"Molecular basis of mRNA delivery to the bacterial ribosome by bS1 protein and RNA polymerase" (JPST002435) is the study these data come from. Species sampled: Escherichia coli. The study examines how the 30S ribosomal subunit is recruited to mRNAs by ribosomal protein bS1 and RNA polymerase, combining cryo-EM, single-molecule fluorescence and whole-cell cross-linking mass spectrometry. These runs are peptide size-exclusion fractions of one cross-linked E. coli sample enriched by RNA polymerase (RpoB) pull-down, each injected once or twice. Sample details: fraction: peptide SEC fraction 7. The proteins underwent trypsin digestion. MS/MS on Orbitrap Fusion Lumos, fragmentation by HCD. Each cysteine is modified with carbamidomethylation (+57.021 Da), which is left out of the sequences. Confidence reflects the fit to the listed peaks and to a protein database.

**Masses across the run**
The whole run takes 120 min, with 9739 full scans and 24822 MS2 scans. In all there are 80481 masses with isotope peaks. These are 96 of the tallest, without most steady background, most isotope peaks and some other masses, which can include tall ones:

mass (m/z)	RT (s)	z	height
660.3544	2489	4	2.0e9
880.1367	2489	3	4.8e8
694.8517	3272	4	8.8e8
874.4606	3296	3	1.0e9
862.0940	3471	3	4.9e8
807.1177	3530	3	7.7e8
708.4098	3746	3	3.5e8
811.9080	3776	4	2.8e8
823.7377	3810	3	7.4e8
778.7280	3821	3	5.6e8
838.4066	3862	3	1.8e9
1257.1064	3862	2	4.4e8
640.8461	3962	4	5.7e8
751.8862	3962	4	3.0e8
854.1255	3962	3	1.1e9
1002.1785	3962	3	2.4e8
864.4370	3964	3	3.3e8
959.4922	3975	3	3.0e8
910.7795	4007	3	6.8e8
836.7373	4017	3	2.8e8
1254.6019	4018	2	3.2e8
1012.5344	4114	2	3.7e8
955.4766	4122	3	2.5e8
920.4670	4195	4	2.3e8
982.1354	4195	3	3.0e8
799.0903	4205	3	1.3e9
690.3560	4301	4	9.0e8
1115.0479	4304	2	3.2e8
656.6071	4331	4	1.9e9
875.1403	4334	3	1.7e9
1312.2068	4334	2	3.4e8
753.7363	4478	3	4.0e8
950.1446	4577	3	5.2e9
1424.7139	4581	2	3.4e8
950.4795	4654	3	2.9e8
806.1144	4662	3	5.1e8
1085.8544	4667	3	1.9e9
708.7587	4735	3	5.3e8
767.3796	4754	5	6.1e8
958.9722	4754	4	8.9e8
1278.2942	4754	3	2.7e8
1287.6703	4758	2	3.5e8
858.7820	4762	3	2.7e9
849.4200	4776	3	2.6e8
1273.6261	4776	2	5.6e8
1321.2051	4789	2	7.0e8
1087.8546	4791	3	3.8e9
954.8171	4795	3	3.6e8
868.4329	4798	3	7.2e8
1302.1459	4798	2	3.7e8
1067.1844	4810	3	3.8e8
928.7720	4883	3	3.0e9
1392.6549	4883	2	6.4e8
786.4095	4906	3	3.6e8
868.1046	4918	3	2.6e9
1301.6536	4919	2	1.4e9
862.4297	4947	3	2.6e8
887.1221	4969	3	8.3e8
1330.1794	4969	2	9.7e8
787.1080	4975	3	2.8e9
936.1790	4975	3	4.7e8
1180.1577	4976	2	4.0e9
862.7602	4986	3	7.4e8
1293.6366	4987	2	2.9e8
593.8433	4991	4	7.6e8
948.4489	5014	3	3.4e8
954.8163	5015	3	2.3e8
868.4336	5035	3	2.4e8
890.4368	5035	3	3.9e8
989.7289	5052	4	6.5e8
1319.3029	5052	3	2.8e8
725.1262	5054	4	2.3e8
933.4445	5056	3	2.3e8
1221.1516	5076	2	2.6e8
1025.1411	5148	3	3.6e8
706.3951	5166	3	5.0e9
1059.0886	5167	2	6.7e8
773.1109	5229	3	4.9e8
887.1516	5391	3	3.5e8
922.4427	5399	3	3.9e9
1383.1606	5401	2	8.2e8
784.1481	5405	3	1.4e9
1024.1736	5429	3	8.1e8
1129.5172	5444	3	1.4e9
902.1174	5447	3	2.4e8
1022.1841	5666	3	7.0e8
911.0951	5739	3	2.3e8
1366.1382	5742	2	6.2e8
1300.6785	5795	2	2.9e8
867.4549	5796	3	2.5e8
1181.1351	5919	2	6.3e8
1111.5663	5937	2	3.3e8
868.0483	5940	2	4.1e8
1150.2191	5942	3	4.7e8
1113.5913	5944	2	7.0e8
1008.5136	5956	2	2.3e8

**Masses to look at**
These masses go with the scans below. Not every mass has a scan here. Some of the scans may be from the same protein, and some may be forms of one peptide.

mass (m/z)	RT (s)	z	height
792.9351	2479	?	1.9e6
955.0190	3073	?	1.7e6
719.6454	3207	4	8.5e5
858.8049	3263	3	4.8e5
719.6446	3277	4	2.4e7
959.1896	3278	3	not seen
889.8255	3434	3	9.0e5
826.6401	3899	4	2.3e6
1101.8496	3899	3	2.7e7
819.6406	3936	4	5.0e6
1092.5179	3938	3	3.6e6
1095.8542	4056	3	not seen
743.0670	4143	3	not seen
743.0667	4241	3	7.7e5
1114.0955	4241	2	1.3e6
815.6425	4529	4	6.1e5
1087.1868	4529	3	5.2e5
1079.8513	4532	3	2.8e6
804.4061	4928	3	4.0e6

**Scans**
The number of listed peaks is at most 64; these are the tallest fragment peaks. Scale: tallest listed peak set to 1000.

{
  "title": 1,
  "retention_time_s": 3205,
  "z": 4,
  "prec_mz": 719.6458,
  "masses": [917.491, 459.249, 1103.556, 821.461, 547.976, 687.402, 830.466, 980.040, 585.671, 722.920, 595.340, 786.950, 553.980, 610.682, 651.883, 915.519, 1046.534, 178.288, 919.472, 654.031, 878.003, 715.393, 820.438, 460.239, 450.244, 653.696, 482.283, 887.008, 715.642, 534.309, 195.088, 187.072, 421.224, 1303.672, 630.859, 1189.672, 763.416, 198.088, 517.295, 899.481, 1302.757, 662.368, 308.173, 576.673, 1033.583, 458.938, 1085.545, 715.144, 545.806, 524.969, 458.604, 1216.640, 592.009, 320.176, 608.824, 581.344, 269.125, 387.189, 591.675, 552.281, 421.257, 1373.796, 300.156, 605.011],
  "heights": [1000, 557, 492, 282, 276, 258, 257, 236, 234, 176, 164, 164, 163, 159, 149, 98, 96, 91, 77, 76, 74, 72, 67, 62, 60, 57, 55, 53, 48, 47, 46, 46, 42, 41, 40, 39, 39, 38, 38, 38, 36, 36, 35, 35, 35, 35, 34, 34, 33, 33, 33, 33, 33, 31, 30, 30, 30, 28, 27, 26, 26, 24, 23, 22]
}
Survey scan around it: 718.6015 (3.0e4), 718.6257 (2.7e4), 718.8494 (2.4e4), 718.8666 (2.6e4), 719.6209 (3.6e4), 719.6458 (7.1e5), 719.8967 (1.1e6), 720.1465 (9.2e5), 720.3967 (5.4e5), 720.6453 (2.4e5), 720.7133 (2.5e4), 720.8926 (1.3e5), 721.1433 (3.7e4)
Proposed peptide: GHIINKGEAIGVIAAQSIGEPGTQLTMR[Methyl]
Est. probability: 85%
Close rivals: none close
Source protein: DNA-directed RNA polymerase subunit beta' (rpoC, P0A8T8)
Peak labels: 320.18 y2 | 421.22 y3 | 534.31 y4 | 662.37 y5 | 763.42 y6 | 820.44 y7 | 917.49 y8 | 459.25 y8++ | 1046.53 y9 | 1103.56 y10 | 552.28 y10++ | 1216.64 y11 | 608.82 y11++ | 1303.67 y12 | 195.09 b2 | 308.17 b3 | 421.26 b4 | 1033.58 b10 | 517.30 b10++ | 545.81 b11++ | 1189.67 b12 | 595.34 b12++ | 1302.76 b13 | 651.88 b13++ | 1373.80 b14 | 687.40 b14++ | 458.60 b14+++ | 722.92 b15++ | 482.28 b15+++ | 786.95 b16++ | 524.97 b16+++ | 830.47 b17++ | 553.98 b17+++ | 887.01 b18++ | 591.68 b18+++ | 915.52 b19++ | 610.68 b19+++ | 980.04 b20++ | 653.70 b20+++ | 899.48 y8-H2O | 450.24 y8-H2O++ | 1085.55 y10-H2O | 821.46 b17-H2O++ | 878.00 b18-H2O++ | 715.14 prec-H2O++++ | 715.39 prec-NH3++++ | 187.07 int GE | 300.16 int IGE | 387.19 int SIGE | 458.94 b14+++ isotope | 592.01 b18+++ isotope | 654.03 b20+++ isotope | 715.64 prec-NH3++++ isotope

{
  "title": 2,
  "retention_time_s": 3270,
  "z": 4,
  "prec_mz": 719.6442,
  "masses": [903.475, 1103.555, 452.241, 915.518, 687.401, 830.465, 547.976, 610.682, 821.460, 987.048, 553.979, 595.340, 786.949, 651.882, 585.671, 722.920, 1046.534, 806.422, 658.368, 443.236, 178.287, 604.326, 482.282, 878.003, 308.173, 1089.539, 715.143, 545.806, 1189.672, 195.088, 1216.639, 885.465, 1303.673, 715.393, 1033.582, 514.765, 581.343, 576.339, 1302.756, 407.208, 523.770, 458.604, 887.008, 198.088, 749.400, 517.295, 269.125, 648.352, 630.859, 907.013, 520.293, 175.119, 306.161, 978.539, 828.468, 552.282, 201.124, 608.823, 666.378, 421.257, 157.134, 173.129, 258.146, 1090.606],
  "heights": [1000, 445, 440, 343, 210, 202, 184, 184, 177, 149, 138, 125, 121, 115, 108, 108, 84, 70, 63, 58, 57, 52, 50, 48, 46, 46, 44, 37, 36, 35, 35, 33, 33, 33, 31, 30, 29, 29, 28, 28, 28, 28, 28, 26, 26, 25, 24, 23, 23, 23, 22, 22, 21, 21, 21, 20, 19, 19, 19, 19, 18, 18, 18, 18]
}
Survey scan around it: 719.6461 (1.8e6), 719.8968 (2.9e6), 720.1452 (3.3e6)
The same precursor as scan 1. A modification may sit on another residue here, which would move the fragments between the two sites. Shared peaks include that scan's b19++, b19+++, y9, y10, y10++, y11, y11++ and y12.
Proposed peptide: GHIINKGEAIGVIAAQSIGE[Methyl]PGTQLTMR
Est. probability: 90%
Close rivals: none close
Source protein: DNA-directed RNA polymerase subunit beta' (rpoC, P0A8T8)
Peak labels: 175.12 y1 | 306.16 y2 | 407.21 y3 | 520.29 y4 | 648.35 y5 | 749.40 y6 | 806.42 y7 | 903.48 y8 | 452.24 y8++ | 1046.53 y9 | 523.77 y9++ | 1103.56 y10 | 552.28 y10++ | 1216.64 y11 | 608.82 y11++ | 1303.67 y12 | 978.54 y19++ | 195.09 b2 | 308.17 b3 | 421.26 b4 | 1033.58 b10 | 517.30 b10++ | 1090.61 b11 | 545.81 b11++ | 1189.67 b12 | 595.34 b12++ | 1302.76 b13 | 651.88 b13++ | 687.40 b14++ | 458.60 b14+++ | 722.92 b15++ | 482.28 b15+++ | 786.95 b16++ | 830.47 b17++ | 553.98 b17+++ | 887.01 b18++ | 915.52 b19++ | 610.68 b19+++ | 987.05 b20++ | 658.37 b20+++ | 885.47 y8-H2O | 443.24 y8-H2O++ | 514.77 y9-H2O++ | 821.46 b17-H2O++ | 878.00 b18-H2O++ | 907.01 b19-NH3++ | 715.14 prec-H2O++++ | 715.39 prec-NH3++++ | 173.13 int SI-CO | 201.12 int SI | 258.15 int SIG

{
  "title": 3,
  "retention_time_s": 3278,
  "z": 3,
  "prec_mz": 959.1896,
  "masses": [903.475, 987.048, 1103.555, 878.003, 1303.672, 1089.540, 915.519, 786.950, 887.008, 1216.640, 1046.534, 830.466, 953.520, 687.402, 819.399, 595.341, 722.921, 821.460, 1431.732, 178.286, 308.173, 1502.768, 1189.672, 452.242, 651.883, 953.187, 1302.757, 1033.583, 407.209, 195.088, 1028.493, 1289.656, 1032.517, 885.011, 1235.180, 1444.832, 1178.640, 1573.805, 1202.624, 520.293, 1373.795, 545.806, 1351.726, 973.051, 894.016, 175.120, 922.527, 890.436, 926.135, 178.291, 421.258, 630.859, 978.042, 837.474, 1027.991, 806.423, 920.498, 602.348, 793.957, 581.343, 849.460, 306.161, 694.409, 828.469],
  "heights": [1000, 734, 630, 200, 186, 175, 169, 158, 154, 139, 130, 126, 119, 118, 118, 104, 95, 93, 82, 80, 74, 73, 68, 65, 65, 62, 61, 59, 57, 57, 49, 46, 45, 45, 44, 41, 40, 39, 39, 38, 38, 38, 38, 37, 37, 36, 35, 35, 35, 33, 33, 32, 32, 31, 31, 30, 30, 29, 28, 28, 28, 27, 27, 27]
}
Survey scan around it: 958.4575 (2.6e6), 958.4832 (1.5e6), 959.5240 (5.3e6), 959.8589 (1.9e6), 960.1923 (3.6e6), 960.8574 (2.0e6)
Same neutral mass as scan 2, in a different charge state and at about the same time. Shared peaks include scan 2's y4, y7, y8, y8++, y9, y10, y11 and y12.
Proposed peptide: GHIINKGEAIGVIAAQSIGE[Methyl]PGTQLTMR
Est. probability: 90%
Close rivals: none close
Source protein: DNA-directed RNA polymerase subunit beta' (rpoC, P0A8T8)
Peak labels: 175.12 y1 | 306.16 y2 | 407.21 y3 | 520.29 y4 | 806.42 y7 | 903.48 y8 | 452.24 y8++ | 1046.53 y9 | 1103.56 y10 | 1216.64 y11 | 1303.67 y12 | 1431.73 y13 | 1502.77 y14 | 1573.81 y15 | 195.09 b2 | 308.17 b3 | 421.26 b4 | 849.46 b8 | 920.50 b9 | 1033.58 b10 | 545.81 b11++ | 1189.67 b12 | 595.34 b12++ | 1302.76 b13 | 651.88 b13++ | 1373.80 b14 | 687.40 b14++ | 1444.83 b15 | 722.92 b15++ | 786.95 b16++ | 830.47 b17++ | 887.01 b18++ | 915.52 b19++ | 987.05 b20++ | 1178.64 b24++ | 1235.18 b25++ | 821.46 b17-H2O++ | 878.00 b18-H2O++ | 978.04 b20-H2O++ | 953.19 prec-H2O+++ | 953.52 prec-NH3+++

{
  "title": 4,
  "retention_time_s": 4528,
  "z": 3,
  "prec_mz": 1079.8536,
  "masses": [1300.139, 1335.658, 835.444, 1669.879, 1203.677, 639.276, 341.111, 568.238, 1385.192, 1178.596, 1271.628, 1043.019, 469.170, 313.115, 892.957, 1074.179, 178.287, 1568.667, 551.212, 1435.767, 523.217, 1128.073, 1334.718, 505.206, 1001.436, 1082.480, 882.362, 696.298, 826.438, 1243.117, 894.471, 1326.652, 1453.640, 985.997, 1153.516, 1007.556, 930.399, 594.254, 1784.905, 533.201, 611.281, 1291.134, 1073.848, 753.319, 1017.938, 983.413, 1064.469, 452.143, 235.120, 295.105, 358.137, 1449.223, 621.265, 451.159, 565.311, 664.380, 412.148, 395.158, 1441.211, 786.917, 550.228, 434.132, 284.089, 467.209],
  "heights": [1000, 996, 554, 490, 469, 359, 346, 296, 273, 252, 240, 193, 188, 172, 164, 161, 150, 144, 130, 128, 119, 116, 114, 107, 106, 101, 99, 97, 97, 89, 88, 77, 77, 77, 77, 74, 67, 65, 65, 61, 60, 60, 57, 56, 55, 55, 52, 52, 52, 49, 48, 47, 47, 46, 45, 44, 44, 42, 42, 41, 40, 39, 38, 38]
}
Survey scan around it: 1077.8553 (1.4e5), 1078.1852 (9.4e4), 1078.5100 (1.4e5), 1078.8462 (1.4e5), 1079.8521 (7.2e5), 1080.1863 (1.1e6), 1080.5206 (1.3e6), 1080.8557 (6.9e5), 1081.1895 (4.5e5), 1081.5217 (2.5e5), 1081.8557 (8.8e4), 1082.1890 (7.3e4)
Proposed peptide: GD[Dehydrated]GEQVAGGETVANWDPHTMPVITEVSGFVR
Est. probability: 50%
Close rivals: GDGE[Dehydrated]QVAGGETVANWDPHTMPVITEVSGFVR - 40%
The peaks do not settle the modification site.
Source protein: DNA-directed RNA polymerase subunit beta' (rpoC, P0A8T8)
Peak labels for the leading candidate: 565.31 y5 | 664.38 y6 | 894.47 y8 | 1007.56 y9 | 1203.68 y11 | 1334.72 y12 | 1435.77 y13 | 786.92 y14++ | 1669.88 y15 | 835.44 y15++ | 1784.91 y16 | 892.96 y16++ | 986.00 y17++ | 1043.02 y18++ | 1128.07 y20++ | 1178.60 y21++ | 1243.12 y22++ | 1271.63 y23++ | 1300.14 y24++ | 1335.66 y25++ | 1385.19 y26++ | 1449.22 y27++ | 341.11 b4 | 469.17 b5 | 568.24 b6 | 639.28 b7 | 696.30 b8 | 753.32 b9 | 882.36 b10 | 983.41 b11 | 1082.48 b12 | 1153.52 b13 | 1453.64 b15 | 1568.67 b16 | 1017.94 b20++ | 826.44 y15-H2O++ | 1291.13 y24-H2O++ | 1326.65 y25-H2O++ | 451.16 b5-H2O | 452.14 b5-NH3 | 550.23 b6-H2O | 551.21 b6-NH3 | 621.27 b7-H2O | 1064.47 b12-H2O | 313.12 a4 | 611.28 a7 | 1073.85 prec-H2O+++ | 1074.18 prec-NH3+++ | 235.12 int PH | 284.09 int D[Dehydrated]GE | 412.15 int D[Dehydrated]GEQ | 467.21 int PHTM

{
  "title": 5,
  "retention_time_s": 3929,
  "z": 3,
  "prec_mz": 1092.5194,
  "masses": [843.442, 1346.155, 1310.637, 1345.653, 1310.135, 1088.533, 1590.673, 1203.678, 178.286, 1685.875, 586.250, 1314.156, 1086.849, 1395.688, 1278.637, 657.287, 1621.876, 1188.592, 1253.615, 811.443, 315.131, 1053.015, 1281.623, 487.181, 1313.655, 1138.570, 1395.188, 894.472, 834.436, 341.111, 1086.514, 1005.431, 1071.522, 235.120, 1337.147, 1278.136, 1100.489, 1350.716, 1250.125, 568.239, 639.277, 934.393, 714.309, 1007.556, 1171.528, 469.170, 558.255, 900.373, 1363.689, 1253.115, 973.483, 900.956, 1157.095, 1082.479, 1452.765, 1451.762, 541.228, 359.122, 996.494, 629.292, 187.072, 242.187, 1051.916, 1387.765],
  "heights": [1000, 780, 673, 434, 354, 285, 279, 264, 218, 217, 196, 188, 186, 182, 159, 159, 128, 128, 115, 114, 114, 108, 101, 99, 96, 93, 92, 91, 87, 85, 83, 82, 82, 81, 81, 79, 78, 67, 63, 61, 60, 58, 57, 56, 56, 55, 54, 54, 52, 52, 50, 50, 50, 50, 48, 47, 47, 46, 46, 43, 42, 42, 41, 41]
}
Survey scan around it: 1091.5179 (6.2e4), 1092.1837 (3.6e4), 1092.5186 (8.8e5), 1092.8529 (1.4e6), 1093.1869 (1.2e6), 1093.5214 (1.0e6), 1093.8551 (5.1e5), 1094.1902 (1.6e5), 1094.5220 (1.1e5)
Proposed peptide: GDGEQVAGGETVANW[Trp->Kynurenin]DPHTM[Oxidation]PVITEVSGFVR
Est. probability: 85%
Close rivals: none close
Source protein: DNA-directed RNA polymerase subunit beta' (rpoC, P0A8T8)
Peak labels: 894.47 y8 | 1007.56 y9 | 1203.68 y11 | 1350.72 y12 | 1451.76 y13 | 1685.88 y15 | 843.44 y15++ | 900.96 y16++ | 1053.02 y18++ | 1088.53 y19++ | 1188.59 y21++ | 1253.12 y22++ | 1281.62 y23++ | 1310.14 y24++ | 1345.65 y25++ | 1395.19 y26++ | 359.12 b4 | 487.18 b5 | 586.25 b6 | 657.29 b7 | 714.31 b8 | 900.37 b10 | 1100.49 b12 | 1171.53 b13 | 1590.67 b16 | 1387.77 y13-CH4SO | 1621.88 y15-CH4SO | 811.44 y15-CH4SO++ | 834.44 y15-H2O++ | 1278.14 y24-CH4SO++ | 1313.66 y25-CH4SO++ | 1337.15 y25-NH3++ | 341.11 b4-H2O | 469.17 b5-H2O | 568.24 b6-H2O | 639.28 b7-H2O | 1082.48 b12-H2O | 558.26 a6 | 629.29 a7 | 1086.51 prec-H2O+++ | 1086.85 prec-NH3+++ | 187.07 int GE | 235.12 int PH | 315.13 int GEQ | 1253.62 y22++ isotope | 1278.64 y24-CH4SO++ isotope | 1310.64 y24++ isotope | 1314.16 y25-CH4SO++ isotope | 1346.16 y25++ isotope | 1395.69 y26++ isotope | 1452.77 y13 isotope

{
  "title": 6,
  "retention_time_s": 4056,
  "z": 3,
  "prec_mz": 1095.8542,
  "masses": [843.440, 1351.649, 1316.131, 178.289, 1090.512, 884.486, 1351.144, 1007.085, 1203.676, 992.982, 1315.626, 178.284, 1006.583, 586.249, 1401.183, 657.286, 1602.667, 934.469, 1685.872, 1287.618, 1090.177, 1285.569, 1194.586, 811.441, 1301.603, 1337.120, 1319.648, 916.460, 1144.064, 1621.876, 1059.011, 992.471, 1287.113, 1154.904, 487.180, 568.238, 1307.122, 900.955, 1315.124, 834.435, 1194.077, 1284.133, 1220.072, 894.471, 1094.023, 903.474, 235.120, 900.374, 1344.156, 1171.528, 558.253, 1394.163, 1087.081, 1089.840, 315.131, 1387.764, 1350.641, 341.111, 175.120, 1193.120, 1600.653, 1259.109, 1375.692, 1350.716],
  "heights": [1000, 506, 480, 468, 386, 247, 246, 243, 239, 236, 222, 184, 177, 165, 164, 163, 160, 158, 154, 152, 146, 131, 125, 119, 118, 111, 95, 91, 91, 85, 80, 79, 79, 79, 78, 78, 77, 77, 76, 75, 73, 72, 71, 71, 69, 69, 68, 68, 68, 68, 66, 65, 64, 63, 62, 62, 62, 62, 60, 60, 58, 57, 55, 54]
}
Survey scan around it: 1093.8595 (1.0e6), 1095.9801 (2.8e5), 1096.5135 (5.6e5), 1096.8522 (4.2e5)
Proposed peptide: not identified

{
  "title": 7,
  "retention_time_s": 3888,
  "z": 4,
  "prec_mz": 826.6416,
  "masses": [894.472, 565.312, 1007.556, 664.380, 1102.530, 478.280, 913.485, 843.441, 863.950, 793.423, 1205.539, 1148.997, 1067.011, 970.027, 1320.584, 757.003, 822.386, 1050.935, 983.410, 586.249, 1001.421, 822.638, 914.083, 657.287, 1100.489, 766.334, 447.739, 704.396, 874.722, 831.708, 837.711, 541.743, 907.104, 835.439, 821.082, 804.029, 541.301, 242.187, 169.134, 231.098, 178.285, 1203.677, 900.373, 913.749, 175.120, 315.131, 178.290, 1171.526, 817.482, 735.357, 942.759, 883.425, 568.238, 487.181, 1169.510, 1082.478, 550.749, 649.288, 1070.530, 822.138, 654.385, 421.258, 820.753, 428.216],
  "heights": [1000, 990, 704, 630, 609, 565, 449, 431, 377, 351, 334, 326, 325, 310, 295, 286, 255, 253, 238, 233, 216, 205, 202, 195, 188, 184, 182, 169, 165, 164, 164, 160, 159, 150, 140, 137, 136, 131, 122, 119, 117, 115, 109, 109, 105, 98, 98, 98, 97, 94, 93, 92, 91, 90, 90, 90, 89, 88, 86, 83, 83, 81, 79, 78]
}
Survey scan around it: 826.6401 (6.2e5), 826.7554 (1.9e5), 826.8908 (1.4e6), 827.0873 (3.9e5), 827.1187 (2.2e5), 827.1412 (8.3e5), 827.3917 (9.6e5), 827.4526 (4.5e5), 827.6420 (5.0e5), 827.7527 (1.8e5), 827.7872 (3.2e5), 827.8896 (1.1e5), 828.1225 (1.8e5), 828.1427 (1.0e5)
Against scan 5, the neutral mass is about 28.00 Da heavier. Recurring here: that scan's b7, b10, b12, b13, y8, y9, y11 and y15++. Moved by the same mass, divided by the ion's charge: that scan's y18++ to 1067.01, y19++ to 1102.53.
Proposed peptide: GDGEQVAGGETVANW[Dioxidation]DPHTM[Oxidation]PVITEVSGFVR
Est. probability: 85%
Close rivals: none close
Source protein: DNA-directed RNA polymerase subunit beta' (rpoC, P0A8T8)
Peak labels: 175.12 y1 | 421.26 y3 | 478.28 y4 | 565.31 y5 | 664.38 y6 | 793.42 y7 | 894.47 y8 | 447.74 y8++ | 1007.56 y9 | 1203.68 y11 | 843.44 y15++ | 1067.01 y18++ | 1102.53 y19++ | 735.36 y19+++ | 487.18 b5 | 586.25 b6 | 657.29 b7 | 900.37 b10 | 1001.42 b11 | 1100.49 b12 | 1171.53 b13 | 1050.94 b20++ | 1149.00 b22++ | 1205.54 b23++ | 1320.58 b25++ | 1070.53 y19-CH4SO++ | 568.24 b6-H2O | 983.41 b11-H2O | 1082.48 b12-H2O | 822.14 prec-H2O++++ | 822.39 prec-NH3++++ | 231.10 int ET | 315.13 int GEQ | 428.22 int EQVA | 822.64 prec-NH3++++ isotope

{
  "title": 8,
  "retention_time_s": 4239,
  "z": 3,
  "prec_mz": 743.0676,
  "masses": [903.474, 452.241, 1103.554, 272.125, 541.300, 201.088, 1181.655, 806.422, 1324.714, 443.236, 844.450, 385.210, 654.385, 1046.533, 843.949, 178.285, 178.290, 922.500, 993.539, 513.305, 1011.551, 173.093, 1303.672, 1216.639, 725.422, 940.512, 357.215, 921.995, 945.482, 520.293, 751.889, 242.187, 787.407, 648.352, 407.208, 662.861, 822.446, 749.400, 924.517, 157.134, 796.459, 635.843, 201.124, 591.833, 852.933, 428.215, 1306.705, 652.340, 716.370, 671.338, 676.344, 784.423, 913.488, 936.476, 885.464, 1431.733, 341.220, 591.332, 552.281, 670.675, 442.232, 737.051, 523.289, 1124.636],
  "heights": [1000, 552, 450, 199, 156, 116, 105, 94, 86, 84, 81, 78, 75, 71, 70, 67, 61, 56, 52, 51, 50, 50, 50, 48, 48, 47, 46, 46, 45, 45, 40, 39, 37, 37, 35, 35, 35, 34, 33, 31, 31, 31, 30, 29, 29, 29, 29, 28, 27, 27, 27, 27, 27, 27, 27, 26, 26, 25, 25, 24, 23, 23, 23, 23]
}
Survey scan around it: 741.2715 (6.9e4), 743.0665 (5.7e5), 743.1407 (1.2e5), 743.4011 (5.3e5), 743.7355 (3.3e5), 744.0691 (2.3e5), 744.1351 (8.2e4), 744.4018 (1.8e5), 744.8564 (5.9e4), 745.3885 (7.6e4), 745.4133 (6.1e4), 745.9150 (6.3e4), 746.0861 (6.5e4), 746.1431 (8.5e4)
Relative to scan 3, this peptide measures about 648.37 Da lighter. Recurring here: scan 3's y7, y8, y8++, y9, y10, y11, y12 and y13. Shifted by that mass: scan 3's b8 to 201.09 (b2 here), b9 to 272.13 (b3 here), b10 to 385.21 (b4 here), b12 to 541.30 (b6 here), b13 to 654.39 (b7 here).
Proposed peptide: GE[Methyl]AIGVIAAQSIGE[Methyl]PGTQLTMR
Est. probability: 90%
Close rivals: none close
Source protein: DNA-directed RNA polymerase subunit beta' (rpoC, P0A8T8)
Peak labels: 407.21 y3 | 520.29 y4 | 648.35 y5 | 749.40 y6 | 806.42 y7 | 903.47 y8 | 452.24 y8++ | 1046.53 y9 | 1103.55 y10 | 552.28 y10++ | 1216.64 y11 | 1303.67 y12 | 652.34 y12++ | 1431.73 y13 | 716.37 y13++ | 751.89 y14++ | 787.41 y15++ | 843.95 y16++ | 922.00 y18++ | 201.09 b2 | 272.13 b3 | 385.21 b4 | 442.23 b5 | 541.30 b6 | 654.39 b7 | 725.42 b8 | 796.46 b9 | 924.52 b10 | 1011.55 b11 | 1124.64 b12 | 1181.66 b13 | 1324.71 b14 | 885.46 y8-H2O | 443.24 y8-H2O++ | 913.49 y18-NH3++ | 523.29 b6-H2O | 993.54 b11-H2O | 1306.71 b14-H2O | 173.09 a2 | 357.22 a4 | 513.31 a6 | 201.12 int SI | 341.22 int AIGV | 844.45 y16++ isotope | 922.50 y18++ isotope

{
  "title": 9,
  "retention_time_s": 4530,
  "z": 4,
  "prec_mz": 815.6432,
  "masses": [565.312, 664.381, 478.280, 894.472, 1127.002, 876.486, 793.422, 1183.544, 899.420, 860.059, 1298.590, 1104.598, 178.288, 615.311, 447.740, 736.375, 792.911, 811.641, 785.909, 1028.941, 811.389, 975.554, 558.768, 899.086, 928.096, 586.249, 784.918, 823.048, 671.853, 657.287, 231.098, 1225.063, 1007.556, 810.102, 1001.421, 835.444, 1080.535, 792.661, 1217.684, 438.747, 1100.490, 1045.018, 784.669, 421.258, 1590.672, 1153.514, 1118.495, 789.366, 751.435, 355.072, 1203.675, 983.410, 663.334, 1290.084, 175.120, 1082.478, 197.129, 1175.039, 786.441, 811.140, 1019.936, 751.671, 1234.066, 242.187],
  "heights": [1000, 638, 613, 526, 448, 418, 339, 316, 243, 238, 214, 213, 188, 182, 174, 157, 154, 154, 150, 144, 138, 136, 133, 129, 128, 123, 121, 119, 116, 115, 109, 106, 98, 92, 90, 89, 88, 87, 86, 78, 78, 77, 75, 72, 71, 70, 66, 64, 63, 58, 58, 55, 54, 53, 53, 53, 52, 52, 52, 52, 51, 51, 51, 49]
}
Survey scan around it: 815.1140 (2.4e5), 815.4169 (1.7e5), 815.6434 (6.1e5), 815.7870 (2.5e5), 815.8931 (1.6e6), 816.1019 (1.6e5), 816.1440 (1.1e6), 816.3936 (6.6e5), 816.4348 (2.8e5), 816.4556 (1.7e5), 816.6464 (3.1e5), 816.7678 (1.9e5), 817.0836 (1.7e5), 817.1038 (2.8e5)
Relative to scan 5, this peptide measures about 15.99 Da lighter. Recurring here: scan 5's b6, b7, b12, b16, y8, y9 and y11. Moved by the same mass, divided by the ion's charge: that scan's y15++ to 835.44, y18++ to 1045.02, y19++ to 1080.54.
Proposed peptide: GDGEQVAGGETVANW[Trp->Kynurenin]DPHTMPVITEVSGFVR
Est. probability: 85%
Close rivals: none close
Source protein: DNA-directed RNA polymerase subunit beta' (rpoC, P0A8T8)
Peak labels: 175.12 y1 | 421.26 y3 | 478.28 y4 | 565.31 y5 | 664.38 y6 | 793.42 y7 | 894.47 y8 | 447.74 y8++ | 1007.56 y9 | 1203.68 y11 | 835.44 y15++ | 1045.02 y18++ | 1080.54 y19++ | 586.25 b6 | 657.29 b7 | 1001.42 b11 | 1100.49 b12 | 1590.67 b16 | 1028.94 b20++ | 1127.00 b22++ | 1183.54 b23++ | 1234.07 b24++ | 1298.59 b25++ | 983.41 b11-H2O | 1082.48 b12-H2O | 1153.51 b13-H2O | 1019.94 b20-H2O++ | 1118.50 b22-NH3++ | 1175.04 b23-NH3++ | 1225.06 b24-H2O++ | 1290.08 b25-NH3++ | 811.14 prec-H2O++++ | 811.39 prec-NH3++++ | 197.13 int PV | 231.10 int ET | 663.33 int PHTMPV | 811.64 prec-NH3++++ isotope

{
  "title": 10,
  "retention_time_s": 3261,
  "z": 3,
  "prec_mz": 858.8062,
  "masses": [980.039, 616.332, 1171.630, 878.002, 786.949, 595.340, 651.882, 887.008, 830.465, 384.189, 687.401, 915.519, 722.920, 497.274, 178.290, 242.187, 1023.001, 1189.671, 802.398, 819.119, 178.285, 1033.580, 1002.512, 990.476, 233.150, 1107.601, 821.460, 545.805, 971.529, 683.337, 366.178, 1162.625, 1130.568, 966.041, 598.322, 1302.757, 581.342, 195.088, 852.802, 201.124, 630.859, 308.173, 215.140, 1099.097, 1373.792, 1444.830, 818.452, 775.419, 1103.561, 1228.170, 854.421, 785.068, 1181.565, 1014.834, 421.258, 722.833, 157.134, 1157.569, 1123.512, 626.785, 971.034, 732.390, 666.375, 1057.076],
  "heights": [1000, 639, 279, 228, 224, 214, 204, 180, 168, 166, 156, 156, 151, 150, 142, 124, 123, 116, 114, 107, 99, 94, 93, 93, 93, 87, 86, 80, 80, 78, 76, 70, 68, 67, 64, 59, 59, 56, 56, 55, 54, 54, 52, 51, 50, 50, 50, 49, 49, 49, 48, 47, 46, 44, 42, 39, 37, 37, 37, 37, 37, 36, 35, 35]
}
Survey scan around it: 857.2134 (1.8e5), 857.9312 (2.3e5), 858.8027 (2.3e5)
Relative to scan 3, this peptide measures about 301.15 Da lighter. Shared peaks include that scan's b14, b14++, b15, b15++, b16++, b17++, b18++ and b19++. Moved by the same mass: scan 3's y10 to 802.40 (y8 here), y12 to 1002.51 (y10 here), y13 to 1130.57 (y11 here).
Proposed peptide: GHIINKGEAIGVIAAQSIGEPGTQLT
Est. probability: 99%
Close rivals: none close
Source protein: DNA-directed RNA polymerase subunit beta' (rpoC, P0A8T8)
Peak labels: 233.15 y2 | 616.33 y6 | 802.40 y8 | 1002.51 y10 | 1130.57 y11 | 195.09 b2 | 308.17 b3 | 421.26 b4 | 1033.58 b10 | 545.81 b11++ | 1189.67 b12 | 595.34 b12++ | 1302.76 b13 | 651.88 b13++ | 1373.79 b14 | 687.40 b14++ | 1444.83 b15 | 722.92 b15++ | 786.95 b16++ | 830.47 b17++ | 887.01 b18++ | 915.52 b19++ | 980.04 b20++ | 1057.08 b22++ | 1107.60 b23++ | 1171.63 b24++ | 1228.17 b25++ | 215.14 y2-H2O | 598.32 y6-H2O | 821.46 b17-H2O++ | 878.00 b18-H2O++ | 971.03 b20-H2O++ | 971.53 b20-NH3++ | 1099.10 b23-NH3++ | 1162.63 b24-H2O++ | 852.80 prec-H2O+++ | 201.12 int SI | 384.19 int PGTQ | 497.27 int PGTQL

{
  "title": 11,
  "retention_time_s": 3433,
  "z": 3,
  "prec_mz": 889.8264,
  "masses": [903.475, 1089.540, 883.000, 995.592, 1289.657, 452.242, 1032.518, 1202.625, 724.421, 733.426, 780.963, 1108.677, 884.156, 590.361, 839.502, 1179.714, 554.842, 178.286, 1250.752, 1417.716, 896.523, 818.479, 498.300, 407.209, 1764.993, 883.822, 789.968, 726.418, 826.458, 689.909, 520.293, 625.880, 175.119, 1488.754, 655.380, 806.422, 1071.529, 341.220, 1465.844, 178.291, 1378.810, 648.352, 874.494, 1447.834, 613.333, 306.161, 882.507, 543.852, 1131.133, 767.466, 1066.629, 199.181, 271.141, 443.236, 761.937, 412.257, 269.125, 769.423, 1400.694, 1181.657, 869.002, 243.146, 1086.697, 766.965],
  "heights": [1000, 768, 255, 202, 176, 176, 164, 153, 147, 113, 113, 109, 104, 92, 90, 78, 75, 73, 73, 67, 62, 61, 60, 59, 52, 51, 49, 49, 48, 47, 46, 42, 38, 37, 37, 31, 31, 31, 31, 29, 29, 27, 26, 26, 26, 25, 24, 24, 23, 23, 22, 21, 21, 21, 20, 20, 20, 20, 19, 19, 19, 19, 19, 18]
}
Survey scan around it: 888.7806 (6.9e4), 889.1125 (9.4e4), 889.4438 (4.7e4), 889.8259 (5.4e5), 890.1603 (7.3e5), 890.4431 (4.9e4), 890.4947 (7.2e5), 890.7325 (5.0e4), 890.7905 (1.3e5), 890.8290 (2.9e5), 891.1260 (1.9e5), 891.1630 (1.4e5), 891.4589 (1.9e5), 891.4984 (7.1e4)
Compared with scan 3, the neutral mass is about 208.09 Da lighter. Recurring here: scan 3's y1, y2, y3, y4, y7, y8 and y8++. Shifted by that mass, divided by the ion's charge: scan 3's b20++ to 883.00 (b18++ here), b25++ to 1131.13 (b23++ here).
Proposed peptide: IINKGEAIGVIAAQSIGEPGTQLTMR
Est. probability: 99%
Close rivals: none close
Source protein: DNA-directed RNA polymerase subunit beta' (rpoC, P0A8T8)
Peak labels: 175.12 y1 | 306.16 y2 | 407.21 y3 | 520.29 y4 | 648.35 y5 | 806.42 y7 | 903.48 y8 | 452.24 y8++ | 1032.52 y9 | 1089.54 y10 | 1202.63 y11 | 1289.66 y12 | 1417.72 y13 | 1488.75 y14 | 341.22 b3 | 655.38 b6 | 726.42 b7 | 839.50 b8 | 896.52 b9 | 995.59 b10 | 498.30 b10++ | 1108.68 b11 | 554.84 b11++ | 1179.71 b12 | 590.36 b12++ | 1250.75 b13 | 625.88 b13++ | 1378.81 b14 | 689.91 b14++ | 1465.84 b15 | 733.43 b15++ | 789.97 b16++ | 818.48 b17++ | 1764.99 b18 | 883.00 b18++ | 1131.13 b23++ | 1181.66 b24++ | 443.24 y8-H2O++ | 1071.53 y10-H2O | 1400.69 y13-NH3 | 1447.83 b15-H2O | 724.42 b15-H2O++ | 780.96 b16-H2O++ | 874.49 b18-NH3++ | 199.18 a2 | 883.82 prec-H2O+++ | 884.16 prec-NH3+++ | 243.15 int NK | 271.14 int AAQ

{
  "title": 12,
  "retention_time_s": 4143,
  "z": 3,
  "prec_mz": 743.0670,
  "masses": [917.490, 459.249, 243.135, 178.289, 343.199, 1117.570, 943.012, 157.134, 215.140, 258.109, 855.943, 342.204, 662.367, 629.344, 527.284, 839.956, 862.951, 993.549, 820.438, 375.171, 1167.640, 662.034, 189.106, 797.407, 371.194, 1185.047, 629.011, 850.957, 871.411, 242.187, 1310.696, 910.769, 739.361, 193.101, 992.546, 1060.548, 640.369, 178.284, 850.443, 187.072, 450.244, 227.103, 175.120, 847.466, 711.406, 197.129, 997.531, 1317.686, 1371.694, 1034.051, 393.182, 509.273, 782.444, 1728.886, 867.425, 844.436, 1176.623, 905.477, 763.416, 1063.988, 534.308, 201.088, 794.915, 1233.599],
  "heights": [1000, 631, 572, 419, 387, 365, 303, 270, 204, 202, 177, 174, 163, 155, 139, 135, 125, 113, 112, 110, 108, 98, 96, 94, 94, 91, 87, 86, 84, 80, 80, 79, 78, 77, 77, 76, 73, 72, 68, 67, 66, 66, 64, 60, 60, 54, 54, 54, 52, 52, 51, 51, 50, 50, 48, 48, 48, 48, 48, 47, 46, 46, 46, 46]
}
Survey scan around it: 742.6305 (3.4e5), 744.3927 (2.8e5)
Relative to scan 1, this peptide measures about 648.37 Da lighter. The peaks in common include that scan's y4, y5, y6, y7, y8 and y8++.
Proposed peptide: GEAIGVIAAQSIGE[Methyl]PGTQLTMR[Methyl]
Est. probability: 90%
Close rivals: none close
Source protein: DNA-directed RNA polymerase subunit beta' (rpoC, P0A8T8)
Peak labels: 534.31 y4 | 662.37 y5 | 763.42 y6 | 820.44 y7 | 917.49 y8 | 459.25 y8++ | 1060.55 y9 | 1117.57 y10 | 1317.69 y12 | 850.96 y16++ | 187.07 b2 | 258.11 b3 | 371.19 b4 | 527.28 b6 | 640.37 b7 | 711.41 b8 | 782.44 b9 | 997.53 b11 | 1167.64 b13 | 1310.70 b14 | 450.24 y8-H2O++ | 509.27 b6-H2O | 343.20 a4 | 197.13 int LT-H2O | 201.09 int EA | 215.14 int LT

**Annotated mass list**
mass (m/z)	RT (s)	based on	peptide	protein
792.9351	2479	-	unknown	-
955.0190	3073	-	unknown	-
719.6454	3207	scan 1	GHIINKGEAIGVIAAQSIGEPGTQLTMR[Methyl]	rpoC
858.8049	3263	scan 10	GHIINKGEAIGVIAAQSIGEPGTQLT	rpoC
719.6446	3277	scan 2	GHIINKGEAIGVIAAQSIGE[Methyl]PGTQLTMR	rpoC
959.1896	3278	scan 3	GHIINKGEAIGVIAAQSIGE[Methyl]PGTQLTMR	rpoC
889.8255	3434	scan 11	IINKGEAIGVIAAQSIGEPGTQLTMR	rpoC
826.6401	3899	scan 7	GDGEQVAGGETVANW[Dioxidation]DPHTM[Oxidation]PVITEVSGFVR	rpoC
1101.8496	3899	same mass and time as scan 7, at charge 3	GDGEQVAGGETVANW[Dioxidation]DPHTM[Oxidation]PVITEVSGFVR	rpoC
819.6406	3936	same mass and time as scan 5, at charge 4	GDGEQVAGGETVANW[Trp->Kynurenin]DPHTM[Oxidation]PVITEVSGFVR	rpoC
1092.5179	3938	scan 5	GDGEQVAGGETVANW[Trp->Kynurenin]DPHTM[Oxidation]PVITEVSGFVR	rpoC
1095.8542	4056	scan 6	unknown	-
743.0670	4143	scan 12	GEAIGVIAAQSIGE[Methyl]PGTQLTMR[Methyl]	rpoC
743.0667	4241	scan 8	GE[Methyl]AIGVIAAQSIGE[Methyl]PGTQLTMR	rpoC
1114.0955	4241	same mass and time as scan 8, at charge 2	GE[Methyl]AIGVIAAQSIGE[Methyl]PGTQLTMR	rpoC
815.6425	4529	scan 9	GDGEQVAGGETVANW[Trp->Kynurenin]DPHTMPVITEVSGFVR	rpoC
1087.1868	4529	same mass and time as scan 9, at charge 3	GDGEQVAGGETVANW[Trp->Kynurenin]DPHTMPVITEVSGFVR	rpoC
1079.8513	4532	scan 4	GD[Dehydrated]GEQVAGGETVANWDPHTMPVITEVSGFVR (site uncertain)	rpoC
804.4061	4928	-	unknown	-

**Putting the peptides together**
- Scans 1, 2, 3, 4, 5, 7, 8, 9, 10, 11 and 12: 5 peptides of DNA-directed RNA polymerase subunit beta' (rpoC, P0A8T8). These scans cover residues 906-933 and 1006-1036 of its 1407 residues.